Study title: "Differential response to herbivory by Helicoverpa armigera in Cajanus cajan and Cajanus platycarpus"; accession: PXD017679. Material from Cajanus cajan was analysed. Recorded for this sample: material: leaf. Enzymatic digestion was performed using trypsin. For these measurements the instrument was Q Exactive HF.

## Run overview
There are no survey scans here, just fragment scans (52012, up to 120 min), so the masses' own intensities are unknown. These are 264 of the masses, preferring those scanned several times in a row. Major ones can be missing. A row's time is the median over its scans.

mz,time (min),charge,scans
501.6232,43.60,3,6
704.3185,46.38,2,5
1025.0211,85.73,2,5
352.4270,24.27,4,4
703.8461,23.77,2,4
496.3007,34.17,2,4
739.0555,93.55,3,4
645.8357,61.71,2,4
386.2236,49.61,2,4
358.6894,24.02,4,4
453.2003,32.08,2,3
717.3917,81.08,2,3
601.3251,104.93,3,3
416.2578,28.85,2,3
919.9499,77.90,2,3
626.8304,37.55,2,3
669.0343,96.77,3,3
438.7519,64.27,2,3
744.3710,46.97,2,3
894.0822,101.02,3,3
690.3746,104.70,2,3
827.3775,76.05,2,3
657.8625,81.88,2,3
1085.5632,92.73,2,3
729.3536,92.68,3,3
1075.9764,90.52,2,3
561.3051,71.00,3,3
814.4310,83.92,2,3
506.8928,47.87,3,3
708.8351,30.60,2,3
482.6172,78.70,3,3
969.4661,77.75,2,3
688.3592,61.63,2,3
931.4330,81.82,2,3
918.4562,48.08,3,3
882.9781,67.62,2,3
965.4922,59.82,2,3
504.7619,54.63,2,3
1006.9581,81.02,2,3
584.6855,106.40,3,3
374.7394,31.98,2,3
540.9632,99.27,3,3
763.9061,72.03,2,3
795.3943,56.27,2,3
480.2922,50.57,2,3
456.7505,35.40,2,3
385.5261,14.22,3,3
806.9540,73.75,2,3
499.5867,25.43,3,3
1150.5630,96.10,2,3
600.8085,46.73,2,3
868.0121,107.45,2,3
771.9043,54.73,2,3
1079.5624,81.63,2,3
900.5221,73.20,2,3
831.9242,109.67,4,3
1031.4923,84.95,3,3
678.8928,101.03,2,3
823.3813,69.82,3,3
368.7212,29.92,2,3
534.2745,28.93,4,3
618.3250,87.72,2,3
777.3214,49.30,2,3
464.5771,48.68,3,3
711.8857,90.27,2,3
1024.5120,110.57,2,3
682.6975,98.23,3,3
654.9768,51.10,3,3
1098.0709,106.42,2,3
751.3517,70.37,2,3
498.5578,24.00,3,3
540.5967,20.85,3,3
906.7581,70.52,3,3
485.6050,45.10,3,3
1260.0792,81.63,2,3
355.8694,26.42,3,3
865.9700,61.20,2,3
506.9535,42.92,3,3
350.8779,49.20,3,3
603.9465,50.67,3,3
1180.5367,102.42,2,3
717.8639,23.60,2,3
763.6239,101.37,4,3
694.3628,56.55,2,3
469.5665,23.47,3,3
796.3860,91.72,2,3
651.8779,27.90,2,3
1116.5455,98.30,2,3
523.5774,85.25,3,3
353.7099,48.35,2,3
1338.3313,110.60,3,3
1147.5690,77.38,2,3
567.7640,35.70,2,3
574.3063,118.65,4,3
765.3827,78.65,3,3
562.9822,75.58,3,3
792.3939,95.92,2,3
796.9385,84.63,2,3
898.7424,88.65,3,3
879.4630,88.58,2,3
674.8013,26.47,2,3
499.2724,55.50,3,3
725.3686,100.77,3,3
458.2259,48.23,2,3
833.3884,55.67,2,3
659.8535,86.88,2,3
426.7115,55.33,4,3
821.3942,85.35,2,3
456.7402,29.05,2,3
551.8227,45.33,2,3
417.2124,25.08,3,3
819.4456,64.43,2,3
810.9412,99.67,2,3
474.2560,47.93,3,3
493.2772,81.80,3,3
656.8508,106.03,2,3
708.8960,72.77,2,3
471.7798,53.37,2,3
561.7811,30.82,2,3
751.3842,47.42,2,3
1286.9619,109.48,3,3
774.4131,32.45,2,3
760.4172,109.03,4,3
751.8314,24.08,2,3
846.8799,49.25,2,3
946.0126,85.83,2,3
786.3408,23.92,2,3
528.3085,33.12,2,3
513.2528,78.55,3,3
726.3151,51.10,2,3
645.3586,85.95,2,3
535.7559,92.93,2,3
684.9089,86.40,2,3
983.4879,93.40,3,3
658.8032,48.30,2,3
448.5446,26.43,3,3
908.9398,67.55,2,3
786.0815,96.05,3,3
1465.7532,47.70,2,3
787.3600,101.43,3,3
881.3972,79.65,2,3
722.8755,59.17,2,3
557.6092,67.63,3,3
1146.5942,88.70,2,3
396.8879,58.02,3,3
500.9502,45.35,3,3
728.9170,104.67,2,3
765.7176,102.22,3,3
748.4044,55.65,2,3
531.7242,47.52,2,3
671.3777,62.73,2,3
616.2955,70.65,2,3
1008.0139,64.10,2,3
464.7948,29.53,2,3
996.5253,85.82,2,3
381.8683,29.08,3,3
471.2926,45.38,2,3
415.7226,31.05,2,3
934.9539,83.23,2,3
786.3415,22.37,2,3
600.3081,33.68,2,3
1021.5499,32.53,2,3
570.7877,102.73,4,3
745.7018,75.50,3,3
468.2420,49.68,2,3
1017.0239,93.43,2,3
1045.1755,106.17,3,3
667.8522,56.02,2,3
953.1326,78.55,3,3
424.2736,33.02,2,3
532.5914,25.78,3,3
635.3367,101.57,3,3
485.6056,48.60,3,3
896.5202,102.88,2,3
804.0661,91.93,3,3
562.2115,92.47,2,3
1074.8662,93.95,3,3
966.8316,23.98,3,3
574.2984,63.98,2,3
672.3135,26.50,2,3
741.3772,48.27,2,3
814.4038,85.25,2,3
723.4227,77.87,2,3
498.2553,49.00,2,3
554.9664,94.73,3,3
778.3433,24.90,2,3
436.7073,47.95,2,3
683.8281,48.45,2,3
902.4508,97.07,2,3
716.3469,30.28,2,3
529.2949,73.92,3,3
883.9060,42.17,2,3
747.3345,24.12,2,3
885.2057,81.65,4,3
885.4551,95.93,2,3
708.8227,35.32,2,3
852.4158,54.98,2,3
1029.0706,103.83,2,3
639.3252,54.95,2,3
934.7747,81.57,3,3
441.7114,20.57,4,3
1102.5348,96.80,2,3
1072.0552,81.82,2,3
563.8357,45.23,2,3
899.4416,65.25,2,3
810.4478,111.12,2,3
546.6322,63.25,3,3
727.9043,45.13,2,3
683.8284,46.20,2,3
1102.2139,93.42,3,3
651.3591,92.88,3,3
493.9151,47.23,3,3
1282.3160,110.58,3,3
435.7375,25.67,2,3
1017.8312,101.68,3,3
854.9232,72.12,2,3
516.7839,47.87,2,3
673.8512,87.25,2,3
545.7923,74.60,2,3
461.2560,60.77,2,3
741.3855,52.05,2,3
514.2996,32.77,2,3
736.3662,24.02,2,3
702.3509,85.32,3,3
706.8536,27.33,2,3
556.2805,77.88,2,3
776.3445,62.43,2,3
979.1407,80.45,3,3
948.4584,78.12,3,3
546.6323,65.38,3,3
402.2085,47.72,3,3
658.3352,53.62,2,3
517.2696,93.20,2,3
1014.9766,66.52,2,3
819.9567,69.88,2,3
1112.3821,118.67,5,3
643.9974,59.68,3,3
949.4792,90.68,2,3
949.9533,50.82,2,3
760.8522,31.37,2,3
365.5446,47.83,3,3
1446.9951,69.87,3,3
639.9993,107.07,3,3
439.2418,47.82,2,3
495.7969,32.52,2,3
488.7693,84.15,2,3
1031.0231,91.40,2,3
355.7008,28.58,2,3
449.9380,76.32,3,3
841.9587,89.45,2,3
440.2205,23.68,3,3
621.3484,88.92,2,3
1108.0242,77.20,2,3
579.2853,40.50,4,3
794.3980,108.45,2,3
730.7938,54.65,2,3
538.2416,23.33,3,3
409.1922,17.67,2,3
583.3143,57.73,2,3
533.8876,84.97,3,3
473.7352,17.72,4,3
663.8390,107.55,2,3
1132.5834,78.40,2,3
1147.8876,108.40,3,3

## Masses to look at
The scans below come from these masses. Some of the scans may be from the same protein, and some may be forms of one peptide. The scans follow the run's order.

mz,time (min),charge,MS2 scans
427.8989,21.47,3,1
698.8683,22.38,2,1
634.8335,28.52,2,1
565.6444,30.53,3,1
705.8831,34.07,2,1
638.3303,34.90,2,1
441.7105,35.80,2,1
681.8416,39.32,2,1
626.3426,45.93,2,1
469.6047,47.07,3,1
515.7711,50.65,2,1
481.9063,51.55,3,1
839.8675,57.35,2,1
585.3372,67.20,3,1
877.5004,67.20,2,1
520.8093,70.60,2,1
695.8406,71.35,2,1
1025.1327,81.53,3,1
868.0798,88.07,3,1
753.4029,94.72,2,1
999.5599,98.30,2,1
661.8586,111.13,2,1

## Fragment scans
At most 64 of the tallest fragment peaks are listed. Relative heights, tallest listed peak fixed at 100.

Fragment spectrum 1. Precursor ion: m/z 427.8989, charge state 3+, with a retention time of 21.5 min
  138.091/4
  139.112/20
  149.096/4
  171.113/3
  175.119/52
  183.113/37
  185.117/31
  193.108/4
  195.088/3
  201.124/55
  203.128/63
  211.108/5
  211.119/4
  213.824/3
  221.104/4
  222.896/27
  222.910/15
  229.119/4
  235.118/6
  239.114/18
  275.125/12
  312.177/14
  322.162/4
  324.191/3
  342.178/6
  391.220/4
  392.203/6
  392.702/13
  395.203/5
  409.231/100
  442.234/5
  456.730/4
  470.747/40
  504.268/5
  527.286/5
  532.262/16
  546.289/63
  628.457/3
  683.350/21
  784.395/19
Sequences that fit:
1) EVIGVTHHPHR	99%
Source protein: WD40 repeat-containing protein SMU1 (KK1_041204, A0A151R5C7)
Assignments: {"IG internal": 171.11, "y1": 175.12, "a2": 201.12, "b2-H2O": 211.11, "TH-CO internal": 211.12, "TH-H2O internal": 221.10, "b2": 229.12, "HP internal": 235.12, "TH internal": 239.11, "HH internal": 275.13, "y2": 312.18, "b3-H2O": 324.19, "y5++": 342.18, "y3-H2O": 391.22, "y3-NH3": 392.20, "y6++": 392.70, "GVTH internal": 395.20, "y3": 409.23, "y7++": 442.23, "y8++": 470.75, "y9++": 527.29, "y4": 546.29, "y5": 683.35, "y6": 784.40}

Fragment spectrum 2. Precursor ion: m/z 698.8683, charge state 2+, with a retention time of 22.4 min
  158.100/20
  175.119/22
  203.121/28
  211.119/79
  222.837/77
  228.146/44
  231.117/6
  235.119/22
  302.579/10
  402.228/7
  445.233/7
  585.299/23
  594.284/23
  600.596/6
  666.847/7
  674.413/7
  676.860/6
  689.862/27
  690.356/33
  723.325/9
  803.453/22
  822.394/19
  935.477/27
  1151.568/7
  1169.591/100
Sequences that fit:
1) ARPHLVESTSGSR	99%
Source protein: Prohibitin (KK1_021756, A0A151TM81)
Assignments: {"y1": 175.12, "b2-NH3": 211.12, "b2": 228.15, "PH internal": 235.12, "b7++": 402.23, "b4-NH3": 445.23, "y11++": 585.30, "y6": 594.28, "b6": 674.41, "precursor-H2O++": 689.86, "precursor-NH3++": 690.36, "y7": 723.33, "b7": 803.45, "y8": 822.39, "y9": 935.48, "y11": 1169.59}

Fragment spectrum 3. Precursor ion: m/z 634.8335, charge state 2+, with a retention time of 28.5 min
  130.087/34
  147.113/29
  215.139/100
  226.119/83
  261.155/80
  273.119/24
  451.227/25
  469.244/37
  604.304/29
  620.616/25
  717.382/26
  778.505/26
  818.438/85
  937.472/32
Sequences that fit:
1) EIAHTISNAANK	99%
Source protein: a variant or close relative of Prohibitin (KK1_021756, A0A151TM81)
Assignments: {"y1-NH3": 130.09, "y1": 147.11, "a2": 215.14, "y2": 261.16, "SNA internal": 273.12, "b4": 451.23, "b9++": 469.24, "y6": 604.30, "y7": 717.38, "y8": 818.44, "b9": 937.47}

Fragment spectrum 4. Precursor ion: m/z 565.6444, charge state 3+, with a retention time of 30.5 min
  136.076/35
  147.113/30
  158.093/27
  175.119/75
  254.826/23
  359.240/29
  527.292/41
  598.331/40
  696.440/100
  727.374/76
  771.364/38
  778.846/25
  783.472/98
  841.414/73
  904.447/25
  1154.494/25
Sequences that fit:
1) QRELAENASGGPPIKK	90%
Source protein: NEDD8-conjugating enzyme Ubc12 (KK1_013023, A0A151TI36)
Assignments: {"y1": 147.11, "b4": 527.29, "b5": 598.33, "y7": 696.44, "b6": 727.37, "y8": 783.47, "b7": 841.41}

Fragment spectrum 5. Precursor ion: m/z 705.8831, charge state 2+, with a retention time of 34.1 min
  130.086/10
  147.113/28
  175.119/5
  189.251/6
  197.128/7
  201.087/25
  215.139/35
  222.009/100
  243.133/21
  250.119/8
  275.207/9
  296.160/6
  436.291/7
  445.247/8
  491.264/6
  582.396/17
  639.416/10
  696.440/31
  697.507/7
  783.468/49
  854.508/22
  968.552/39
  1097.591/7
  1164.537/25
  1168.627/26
Compared with scan 4, this peptide measures about 284.16 Da lighter. Recurring here: that scan's y1, y7 and y8. Shifted by that mass: scan 4's b4 to 243.13 (b2 here).
Sequences that fit:
1) ELAENASGGPPIKK	99%
Source protein: NEDD8-conjugating enzyme Ubc12 (KK1_013023, A0A151TI36)
Assignments: {"y1-NH3": 130.09, "y1": 147.11, "AE internal": 201.09, "a2": 215.14, "b2": 243.13, "y2": 275.21, "b3-H2O": 296.16, "PPIK internal": 436.29, "y5": 582.40, "y6": 639.42, "y7": 696.44, "y8": 783.47, "y9": 854.51, "y10": 968.55, "y11": 1097.59, "y12": 1168.63}

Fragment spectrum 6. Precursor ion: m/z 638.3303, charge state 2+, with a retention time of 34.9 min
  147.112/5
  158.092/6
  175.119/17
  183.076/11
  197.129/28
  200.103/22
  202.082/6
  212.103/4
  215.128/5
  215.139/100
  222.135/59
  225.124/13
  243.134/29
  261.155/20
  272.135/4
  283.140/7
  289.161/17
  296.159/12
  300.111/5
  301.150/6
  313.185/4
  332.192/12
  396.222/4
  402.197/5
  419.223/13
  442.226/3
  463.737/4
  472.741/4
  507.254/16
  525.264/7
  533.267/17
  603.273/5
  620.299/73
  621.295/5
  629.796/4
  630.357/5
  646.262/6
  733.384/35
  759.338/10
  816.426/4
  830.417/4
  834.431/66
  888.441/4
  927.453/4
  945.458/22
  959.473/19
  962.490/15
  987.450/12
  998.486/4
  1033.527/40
Sequences that fit:
1) EIAQTISNSANK	99%
Source protein: Prohibitin (KK1_021756, A0A151TM81)
Assignments: {"y1": 147.11, "AQ internal": 200.10, "SN internal": 202.08, "a2": 215.14, "b2-H2O": 225.12, "b2": 243.13, "y2": 261.16, "AQT-H2O internal": 283.14, "b3-H2O": 296.16, "AQT internal": 301.15, "IAQ internal": 313.19, "y3": 332.19, "y4-NH3": 402.20, "y4": 419.22, "b4": 442.23, "y9-H2O++": 472.74, "b5-H2O": 525.26, "y5": 533.27, "y6-NH3": 603.27, "y6": 620.30, "y7": 733.38, "y8-H2O": 816.43, "y8": 834.43, "y9-NH3": 945.46, "y9": 962.49, "b10-NH3": 998.49, "y10": 1033.53}
Looks chimeric with: C(+57.02)RAEELVEGGR/2 at m/z 638.31, with y1 175.12, y3 289.16, y6 630.36, b5 646.26, y8 888.44, y9 959.47, b8 987.45

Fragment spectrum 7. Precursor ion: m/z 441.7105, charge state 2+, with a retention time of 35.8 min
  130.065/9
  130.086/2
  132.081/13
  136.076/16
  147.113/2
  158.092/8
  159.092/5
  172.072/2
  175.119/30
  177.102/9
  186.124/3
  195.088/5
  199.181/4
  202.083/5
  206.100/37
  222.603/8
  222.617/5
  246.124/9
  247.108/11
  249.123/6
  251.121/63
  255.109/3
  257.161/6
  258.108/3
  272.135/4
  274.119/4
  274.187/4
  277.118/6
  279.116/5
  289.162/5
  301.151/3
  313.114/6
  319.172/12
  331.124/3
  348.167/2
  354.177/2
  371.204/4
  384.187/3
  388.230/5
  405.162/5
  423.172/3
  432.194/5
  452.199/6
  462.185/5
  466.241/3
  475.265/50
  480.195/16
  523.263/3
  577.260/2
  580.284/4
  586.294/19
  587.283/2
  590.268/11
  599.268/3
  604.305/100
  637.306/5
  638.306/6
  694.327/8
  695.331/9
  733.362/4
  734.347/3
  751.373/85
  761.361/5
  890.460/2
Sequences that fit:
1) MFESNVR	99%
Source protein: NEDD8-conjugating enzyme Ubc12 (KK1_013023, A0A151TI36)
Assignments: {"y1-NH3": 158.09, "y1": 175.12, "SN internal": 202.08, "FE-CO internal": 249.12, "a2": 251.12, "y2-NH3": 257.16, "y2": 274.19, "FE internal": 277.12, "b2": 279.12, "SNV internal": 301.15, "ESN-H2O internal": 313.11, "ESN internal": 331.12, "y3-NH3": 371.20, "y3": 388.23, "y4": 475.27, "y5-H2O": 586.29, "y5-NH3": 587.28, "y5": 604.31, "y6-H2O": 733.36, "y6-NH3": 734.35, "y6": 751.37}
Looks chimeric with: HGGGGGGFGGGGFGSR/3 at m/z 440.87, with b2 195.09, y3 319.17, b6 423.17, y4 466.24, b7 480.20, y5 523.26, y6 580.28, y7 637.31, y8 694.33

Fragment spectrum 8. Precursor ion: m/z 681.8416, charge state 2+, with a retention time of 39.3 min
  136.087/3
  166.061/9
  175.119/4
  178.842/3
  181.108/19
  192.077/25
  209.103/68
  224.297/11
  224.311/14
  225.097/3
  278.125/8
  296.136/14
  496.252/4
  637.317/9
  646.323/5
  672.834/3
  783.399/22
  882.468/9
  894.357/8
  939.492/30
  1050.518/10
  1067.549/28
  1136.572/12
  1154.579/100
Sequences that fit:
1) AHSQGVTSVSFSR	99%
Source protein: WD40 repeat-containing protein SMU1 (KK1_041204, A0A151R5C7)
Assignments: {"y1": 175.12, "a2": 181.11, "b2": 209.10, "HS internal": 225.10, "b3-H2O": 278.13, "b3": 296.14, "y4": 496.25, "y12-H2O++": 637.32, "y12++": 646.32, "precursor-H2O++": 672.83, "y7": 783.40, "y8": 882.47, "y9": 939.49, "y10-NH3": 1050.52, "y10": 1067.55, "y11-H2O": 1136.57, "y11": 1154.58}

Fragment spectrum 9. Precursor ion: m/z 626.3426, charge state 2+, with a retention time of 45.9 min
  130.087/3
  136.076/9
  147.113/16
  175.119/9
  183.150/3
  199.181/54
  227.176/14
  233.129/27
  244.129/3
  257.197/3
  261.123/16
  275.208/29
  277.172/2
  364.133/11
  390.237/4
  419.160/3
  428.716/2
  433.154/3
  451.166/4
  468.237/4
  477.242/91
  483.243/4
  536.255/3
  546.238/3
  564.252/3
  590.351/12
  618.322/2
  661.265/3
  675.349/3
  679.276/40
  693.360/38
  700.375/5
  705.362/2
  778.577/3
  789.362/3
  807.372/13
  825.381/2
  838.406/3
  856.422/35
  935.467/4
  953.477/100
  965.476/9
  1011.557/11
Sequences that fit: no confident match

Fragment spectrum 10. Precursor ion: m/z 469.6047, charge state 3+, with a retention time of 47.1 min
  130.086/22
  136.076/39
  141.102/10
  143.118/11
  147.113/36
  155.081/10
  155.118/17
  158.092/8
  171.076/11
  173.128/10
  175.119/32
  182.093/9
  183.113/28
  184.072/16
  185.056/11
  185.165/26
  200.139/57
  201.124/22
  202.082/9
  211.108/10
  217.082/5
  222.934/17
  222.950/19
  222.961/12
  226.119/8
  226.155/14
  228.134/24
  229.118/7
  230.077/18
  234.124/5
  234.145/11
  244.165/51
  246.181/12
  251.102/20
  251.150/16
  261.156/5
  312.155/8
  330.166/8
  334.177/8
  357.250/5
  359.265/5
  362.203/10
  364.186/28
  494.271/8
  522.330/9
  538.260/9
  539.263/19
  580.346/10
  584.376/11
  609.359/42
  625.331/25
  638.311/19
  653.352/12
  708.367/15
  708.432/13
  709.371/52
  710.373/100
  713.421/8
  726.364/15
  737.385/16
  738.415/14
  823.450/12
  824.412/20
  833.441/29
Sequences that fit:
1) LHKDISELNLPK	90%
Source protein: NEDD8-conjugating enzyme Ubc12 (KK1_013023, A0A151TI36)
Assignments: {"y1-NH3": 130.09, "y1": 147.11, "y2-H2O": 226.16, "y2": 244.17, "b2": 251.15, "y3": 357.25, "b4": 494.27, "y5": 584.38, "y6": 713.42}

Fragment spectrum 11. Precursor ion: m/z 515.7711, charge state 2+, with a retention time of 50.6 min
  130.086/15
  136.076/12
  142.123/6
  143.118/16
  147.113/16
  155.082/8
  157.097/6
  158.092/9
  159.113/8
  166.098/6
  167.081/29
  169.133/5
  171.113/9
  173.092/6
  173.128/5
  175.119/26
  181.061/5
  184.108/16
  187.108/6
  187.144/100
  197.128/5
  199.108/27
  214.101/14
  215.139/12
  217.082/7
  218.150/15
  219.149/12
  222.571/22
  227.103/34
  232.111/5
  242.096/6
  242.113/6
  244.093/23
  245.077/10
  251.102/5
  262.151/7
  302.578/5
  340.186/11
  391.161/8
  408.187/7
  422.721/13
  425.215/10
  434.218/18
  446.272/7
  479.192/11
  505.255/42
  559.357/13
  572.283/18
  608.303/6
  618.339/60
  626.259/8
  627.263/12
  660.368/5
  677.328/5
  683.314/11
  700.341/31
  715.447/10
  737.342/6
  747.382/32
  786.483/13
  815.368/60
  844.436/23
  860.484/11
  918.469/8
Sequences that fit:
1) VSPELAAMGR	99%
Source protein: RNA helicase (KK1_000529, A0A151SHS7)
Assignments: {"y1-NH3": 158.09, "a2": 159.11, "y1": 175.12, "b2": 187.11, "PEL internal": 340.19, "y8++": 422.72, "y4": 434.22, "y5": 505.26, "y6": 618.34, "y7": 747.38, "y8": 844.44}
Looks chimeric with: TLDQFYSR/2 at m/z 515.25, with b2 215.14, y2 262.15, y3 425.22, y4 572.28, y5 700.34, y6 815.37

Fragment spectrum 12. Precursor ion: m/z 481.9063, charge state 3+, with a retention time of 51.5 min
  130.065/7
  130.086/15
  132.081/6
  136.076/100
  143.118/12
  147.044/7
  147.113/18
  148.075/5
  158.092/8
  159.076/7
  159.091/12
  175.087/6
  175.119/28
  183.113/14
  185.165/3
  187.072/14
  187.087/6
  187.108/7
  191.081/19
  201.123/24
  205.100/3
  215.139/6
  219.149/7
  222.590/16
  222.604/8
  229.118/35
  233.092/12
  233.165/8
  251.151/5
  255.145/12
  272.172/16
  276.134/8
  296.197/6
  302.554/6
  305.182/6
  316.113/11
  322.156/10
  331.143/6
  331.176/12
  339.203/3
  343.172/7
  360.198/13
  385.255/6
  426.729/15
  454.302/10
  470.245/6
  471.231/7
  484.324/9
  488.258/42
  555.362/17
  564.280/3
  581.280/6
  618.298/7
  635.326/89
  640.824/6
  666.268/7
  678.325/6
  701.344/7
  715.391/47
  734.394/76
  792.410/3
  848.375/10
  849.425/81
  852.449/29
Sequences that fit:
1) YGEEIHC(+57.02)AVIPR	99%
Source protein: Oxalate--CoA ligase (KK1_035702, A0A151RK07)
Assignments: {"imm Y": 136.08, "y1-NH3": 158.09, "y1": 175.12, "y2-NH3": 255.15, "y2": 272.17, "GEE internal": 316.11, "C(+57.02)AV internal": 331.14, "y3": 385.26, "y7++": 426.73, "y4": 484.32, "y5": 555.36, "y11++": 640.82, "y6": 715.39, "y7": 852.45}

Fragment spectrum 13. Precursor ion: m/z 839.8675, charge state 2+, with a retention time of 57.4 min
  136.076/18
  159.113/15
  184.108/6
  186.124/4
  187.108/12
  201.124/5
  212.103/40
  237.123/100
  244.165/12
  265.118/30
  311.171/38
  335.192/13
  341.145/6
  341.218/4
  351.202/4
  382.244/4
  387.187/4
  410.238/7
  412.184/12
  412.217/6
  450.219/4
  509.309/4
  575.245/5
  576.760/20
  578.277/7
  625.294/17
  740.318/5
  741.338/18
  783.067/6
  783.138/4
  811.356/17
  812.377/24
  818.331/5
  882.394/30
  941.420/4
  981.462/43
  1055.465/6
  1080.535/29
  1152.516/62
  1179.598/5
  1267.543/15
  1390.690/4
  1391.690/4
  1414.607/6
Sequences that fit:
1) TYFDPNEAYQDSTK	99%
Source protein: WD40 repeat-containing protein SMU1 (KK1_041204, A0A151R5C7)
Assignments: {"imm Y": 136.08, "PN-CO internal": 184.11, "PN internal": 212.10, "a2": 237.12, "b2": 265.12, "y3": 335.19, "PNE internal": 341.15, "b3": 412.18, "y4": 450.22, "PNEAY internal": 575.25, "y10++": 576.76, "y5": 578.28, "y6": 741.34, "y7": 812.38, "y8": 941.42, "y9": 1055.47, "y10": 1152.52, "y11": 1267.54, "y12": 1414.61}

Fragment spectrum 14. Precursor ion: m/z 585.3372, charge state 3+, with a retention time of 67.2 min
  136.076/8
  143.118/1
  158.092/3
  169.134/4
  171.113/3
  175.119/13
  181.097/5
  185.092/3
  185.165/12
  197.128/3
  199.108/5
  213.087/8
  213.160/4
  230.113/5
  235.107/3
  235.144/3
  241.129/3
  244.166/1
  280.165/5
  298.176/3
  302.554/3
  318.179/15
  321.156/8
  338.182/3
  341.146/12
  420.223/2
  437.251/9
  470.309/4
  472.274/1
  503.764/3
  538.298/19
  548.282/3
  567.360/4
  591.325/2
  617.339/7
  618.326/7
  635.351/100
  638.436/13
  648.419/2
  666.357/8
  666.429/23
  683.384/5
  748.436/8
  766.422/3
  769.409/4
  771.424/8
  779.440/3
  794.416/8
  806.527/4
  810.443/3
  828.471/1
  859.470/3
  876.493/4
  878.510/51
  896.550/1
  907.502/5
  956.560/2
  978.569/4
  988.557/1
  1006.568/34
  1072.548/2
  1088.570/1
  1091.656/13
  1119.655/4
Sequences that fit:
1) VLTRPVPDQLPTVYR	99%
Source protein: Prohibitin (KK1_021756, A0A151TM81)
Assignments: {"imm Y": 136.08, "y1-NH3": 158.09, "PV-CO internal": 169.13, "PT-CO internal": 171.11, "y1": 175.12, "PT-H2O internal": 181.10, "PD-CO internal": 185.09, "a2": 185.17, "PV internal": 197.13, "PT internal": 199.11, "PD internal": 213.09, "b2": 213.16, "PTV-H2O internal": 280.17, "PTV internal": 298.18, "y5++": 318.18, "y2-NH3": 321.16, "y2": 338.18, "PDQ internal": 341.15, "y3-NH3": 420.22, "y3": 437.25, "b4": 470.31, "y4": 538.30, "b5": 567.36, "y5-H2O": 617.34, "y5-NH3": 618.33, "y5": 635.35, "a6": 638.44, "b6-H2O": 648.42, "b6": 666.43, "y6": 748.44, "y13++": 771.42, "y7-NH3": 859.47, "y7": 876.49, "b8": 878.51, "a9": 978.57, "b9-H2O": 988.56, "b9": 1006.57, "y9": 1088.57, "a10": 1091.66, "b10": 1119.66}

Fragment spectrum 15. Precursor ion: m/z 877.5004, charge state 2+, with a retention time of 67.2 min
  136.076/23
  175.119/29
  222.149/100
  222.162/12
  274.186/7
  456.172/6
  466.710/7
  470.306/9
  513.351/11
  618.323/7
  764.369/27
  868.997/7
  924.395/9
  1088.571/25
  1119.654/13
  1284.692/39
Same neutral mass as scan 14, at another charge and at about the same time. The peaks in common include that scan's b4, b10, y1 and y9.
Sequences that fit:
1) VLTRPVPDQLPTVYR	90%
Source protein: Prohibitin (KK1_021756, A0A151TM81)
Assignments: {"imm Y": 136.08, "y1": 175.12, "b4": 470.31, "y5-NH3": 618.32, "y9": 1088.57, "b10": 1119.65, "y11": 1284.69}

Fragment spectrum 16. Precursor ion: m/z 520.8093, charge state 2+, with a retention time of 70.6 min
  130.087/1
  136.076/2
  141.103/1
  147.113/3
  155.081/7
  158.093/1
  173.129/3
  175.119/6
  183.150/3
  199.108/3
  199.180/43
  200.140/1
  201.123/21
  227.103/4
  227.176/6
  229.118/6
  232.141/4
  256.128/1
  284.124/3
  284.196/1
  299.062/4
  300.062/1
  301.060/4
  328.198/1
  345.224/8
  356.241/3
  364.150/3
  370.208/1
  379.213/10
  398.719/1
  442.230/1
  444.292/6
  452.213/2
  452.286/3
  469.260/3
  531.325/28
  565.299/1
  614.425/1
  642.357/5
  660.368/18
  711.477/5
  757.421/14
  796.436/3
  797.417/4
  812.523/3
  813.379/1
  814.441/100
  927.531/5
Sequences that fit:
1) LLGPELDKR	55%
2) LLGEPLDKR	20%
The order of two neighbouring residues is in doubt.
Assignments (top candidate): {"GP internal": 155.08, "y1-NH3": 158.09, "y1": 175.12, "PE-CO internal": 199.11, "a2": 199.18, "LD-CO internal": 201.12, "PE internal": 227.10, "b2": 227.18, "LD internal": 229.12, "GPE internal": 284.12, "b3": 284.20, "y6-H2O++": 370.21, "y6++": 379.21, "y7-H2O++": 398.72, "y4": 531.33, "y5-H2O": 642.36, "y5": 660.37, "y6": 757.42, "y7-H2O": 796.44, "y7-NH3": 797.42, "y7": 814.44, "y8": 927.53}

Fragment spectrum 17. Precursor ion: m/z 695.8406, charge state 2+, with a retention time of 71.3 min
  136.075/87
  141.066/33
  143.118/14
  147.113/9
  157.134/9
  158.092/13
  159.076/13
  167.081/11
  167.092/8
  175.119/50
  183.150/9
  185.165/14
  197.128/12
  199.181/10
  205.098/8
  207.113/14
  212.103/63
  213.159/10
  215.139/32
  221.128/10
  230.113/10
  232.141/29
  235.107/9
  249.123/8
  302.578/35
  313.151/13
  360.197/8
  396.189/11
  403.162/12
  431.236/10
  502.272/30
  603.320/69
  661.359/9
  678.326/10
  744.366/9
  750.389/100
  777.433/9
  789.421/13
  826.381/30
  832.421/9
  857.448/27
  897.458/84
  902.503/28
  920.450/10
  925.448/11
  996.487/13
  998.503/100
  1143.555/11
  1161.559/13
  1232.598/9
Sequences that fit:
1) GTAYTFFTAANAR	99%
Source protein: RNA helicase (KK1_000529, A0A151SHS7)
Assignments: {"imm Y": 136.08, "b2-H2O": 141.07, "y1-NH3": 158.09, "b2": 159.08, "y1": 175.12, "AY-CO internal": 207.11, "b3-H2O": 212.10, "TF-CO internal": 221.13, "b3": 230.11, "AY internal": 235.11, "TF internal": 249.12, "y3": 360.20, "TFF internal": 396.19, "y4": 431.24, "y5": 502.27, "y6": 603.32, "y7": 750.39, "y8": 897.46, "y9": 998.50, "y10-H2O": 1143.56, "y10": 1161.56, "y11": 1232.60}

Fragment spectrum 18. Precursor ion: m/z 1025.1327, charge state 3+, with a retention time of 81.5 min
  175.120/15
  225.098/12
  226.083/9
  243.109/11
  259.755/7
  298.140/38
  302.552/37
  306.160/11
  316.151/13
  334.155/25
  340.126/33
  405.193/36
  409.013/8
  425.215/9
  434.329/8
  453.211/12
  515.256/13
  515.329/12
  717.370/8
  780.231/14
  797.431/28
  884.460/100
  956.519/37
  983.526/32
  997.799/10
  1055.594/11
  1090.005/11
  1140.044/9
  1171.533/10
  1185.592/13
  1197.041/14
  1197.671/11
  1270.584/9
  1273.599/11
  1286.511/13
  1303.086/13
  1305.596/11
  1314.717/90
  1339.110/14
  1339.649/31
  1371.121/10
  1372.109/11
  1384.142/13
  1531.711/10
Sequences that fit: unidentified

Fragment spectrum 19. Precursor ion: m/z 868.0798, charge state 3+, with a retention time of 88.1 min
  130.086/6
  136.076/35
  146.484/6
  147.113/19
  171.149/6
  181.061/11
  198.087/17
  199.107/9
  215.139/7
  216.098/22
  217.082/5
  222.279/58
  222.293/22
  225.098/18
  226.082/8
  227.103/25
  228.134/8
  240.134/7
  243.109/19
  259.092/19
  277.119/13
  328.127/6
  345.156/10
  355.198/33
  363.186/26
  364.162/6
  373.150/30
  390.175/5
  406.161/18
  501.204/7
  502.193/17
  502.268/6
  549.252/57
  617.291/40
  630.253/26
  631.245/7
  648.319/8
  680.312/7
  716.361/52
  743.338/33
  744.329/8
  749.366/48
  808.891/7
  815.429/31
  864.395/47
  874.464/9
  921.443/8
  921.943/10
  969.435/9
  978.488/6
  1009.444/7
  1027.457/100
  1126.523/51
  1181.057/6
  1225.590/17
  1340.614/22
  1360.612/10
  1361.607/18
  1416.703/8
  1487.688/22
Sequences that fit: no peptide assigned

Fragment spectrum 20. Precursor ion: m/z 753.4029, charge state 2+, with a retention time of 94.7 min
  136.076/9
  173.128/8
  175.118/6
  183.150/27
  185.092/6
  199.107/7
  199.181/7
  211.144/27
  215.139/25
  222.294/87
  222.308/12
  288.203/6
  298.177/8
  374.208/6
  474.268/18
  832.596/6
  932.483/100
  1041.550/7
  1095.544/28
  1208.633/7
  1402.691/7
Sequences that fit: none found

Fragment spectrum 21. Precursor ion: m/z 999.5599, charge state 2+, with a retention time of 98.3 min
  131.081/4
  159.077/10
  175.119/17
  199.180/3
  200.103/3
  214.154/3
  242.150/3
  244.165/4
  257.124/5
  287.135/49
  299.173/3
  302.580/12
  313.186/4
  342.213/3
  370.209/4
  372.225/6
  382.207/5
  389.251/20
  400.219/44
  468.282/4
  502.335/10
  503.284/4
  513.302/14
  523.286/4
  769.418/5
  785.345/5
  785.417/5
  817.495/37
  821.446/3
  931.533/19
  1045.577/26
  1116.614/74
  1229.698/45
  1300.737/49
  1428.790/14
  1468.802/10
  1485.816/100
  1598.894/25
Sequences that fit:
1) SAQLIGQAIANNPAFITLR	99%
Source protein: Prohibitin (KK1_021756, A0A151TM81)
Assignments: {"a2": 131.08, "b2": 159.08, "y1": 175.12, "AQ internal": 200.10, "QL-CO internal": 214.15, "QL internal": 242.15, "GQA internal": 257.12, "b3": 287.14, "IGQ internal": 299.17, "AQL internal": 313.19, "IGQA internal": 370.21, "y3-NH3": 372.23, "b4-H2O": 382.21, "y3": 389.25, "b4": 400.22, "y4": 502.34, "b5": 513.30, "b8": 769.42, "y7": 817.50, "y8": 931.53, "y9": 1045.58, "y10": 1116.61, "y11": 1229.70, "y12": 1300.74, "y13": 1428.79, "y14": 1485.82, "y15": 1598.89}

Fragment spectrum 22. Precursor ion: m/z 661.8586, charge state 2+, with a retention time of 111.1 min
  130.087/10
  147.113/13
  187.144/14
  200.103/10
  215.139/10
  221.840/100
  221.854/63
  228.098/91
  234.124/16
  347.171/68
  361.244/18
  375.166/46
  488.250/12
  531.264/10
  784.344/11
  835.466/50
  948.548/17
Sequences that fit:
1) (+42.01)-ANFLAQFQTIK	99%
Source protein: Trafficking protein particle complex subunit 10 (KK1_038725, A0A151RBG2)
Assignments: {"y1-NH3": 130.09, "y1": 147.11, "TI-CO internal": 187.14, "a2": 200.10, "TI internal": 215.14, "b2": 228.10, "a3": 347.17, "y3": 361.24, "b3": 375.17, "b4": 488.25, "y7": 835.47, "y8": 948.55}

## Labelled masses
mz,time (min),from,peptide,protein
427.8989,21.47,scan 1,EVIGVTHHPHR,WD40 repeat-containing protein SMU1 (A0A151R5C7)
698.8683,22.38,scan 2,ARPHLVESTSGSR,Prohibitin (A0A151TM81)
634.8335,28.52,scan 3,EIAHTISNAANK,a variant or close relative of Prohibitin (A0A151TM81)
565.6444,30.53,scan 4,QRELAENASGGPPIKK,NEDD8-conjugating enzyme Ubc12 (A0A151TI36)
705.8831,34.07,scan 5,ELAENASGGPPIKK,NEDD8-conjugating enzyme Ubc12 (A0A151TI36)
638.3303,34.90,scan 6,EIAQTISNSANK,Prohibitin (A0A151TM81)
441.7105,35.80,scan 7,MFESNVR,NEDD8-conjugating enzyme Ubc12 (A0A151TI36)
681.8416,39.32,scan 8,AHSQGVTSVSFSR,WD40 repeat-containing protein SMU1 (A0A151R5C7)
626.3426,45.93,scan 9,not assigned,-
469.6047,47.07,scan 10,LHKDISELNLPK,NEDD8-conjugating enzyme Ubc12 (A0A151TI36)
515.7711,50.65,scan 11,VSPELAAMGR,RNA helicase (A0A151SHS7)
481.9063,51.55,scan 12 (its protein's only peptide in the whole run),YGEEIHC(+57.02)AVIPR,Oxalate--CoA ligase (A0A151RK07) (rests on one peptide)
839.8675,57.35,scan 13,TYFDPNEAYQDSTK,WD40 repeat-containing protein SMU1 (A0A151R5C7)
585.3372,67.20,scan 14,VLTRPVPDQLPTVYR,Prohibitin (A0A151TM81)
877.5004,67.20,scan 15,VLTRPVPDQLPTVYR,Prohibitin (A0A151TM81)
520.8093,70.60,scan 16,LLGPELDKR (uncertain),-
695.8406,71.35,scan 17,GTAYTFFTAANAR,RNA helicase (A0A151SHS7)
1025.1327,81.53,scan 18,not assigned,-
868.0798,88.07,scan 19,not assigned,-
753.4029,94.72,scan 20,not assigned,-
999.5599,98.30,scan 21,SAQLIGQAIANNPAFITLR,Prohibitin (A0A151TM81)
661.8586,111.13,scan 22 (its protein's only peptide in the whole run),(+42.01)-ANFLAQFQTIK,Trafficking protein particle complex subunit 10 (A0A151RBG2) (rests on one peptide)

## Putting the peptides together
- Scans 1, 8 and 13: 3 peptides of WD40 repeat-containing protein SMU1 (KK1_041204, A0A151R5C7). These scans cover residues 125-138, 305-317 and 486-496 of its 513 residues.
- Scans 2, 3, 6, 14, 15 and 21: 5 peptides of Prohibitin (KK1_021756, A0A151TM81) or of its close relatives.
- Scans 4, 5, 7 and 10: 4 peptides of NEDD8-conjugating enzyme Ubc12 (KK1_013023, A0A151TI36). These scans cover residues 11-26, 34-45 and 160-166 of its 183 residues.
- Scans 11 and 17: 2 peptides of RNA helicase (KK1_000529, A0A151SHS7). These scans cover residues 443-455 and 471-480 of its 506 residues.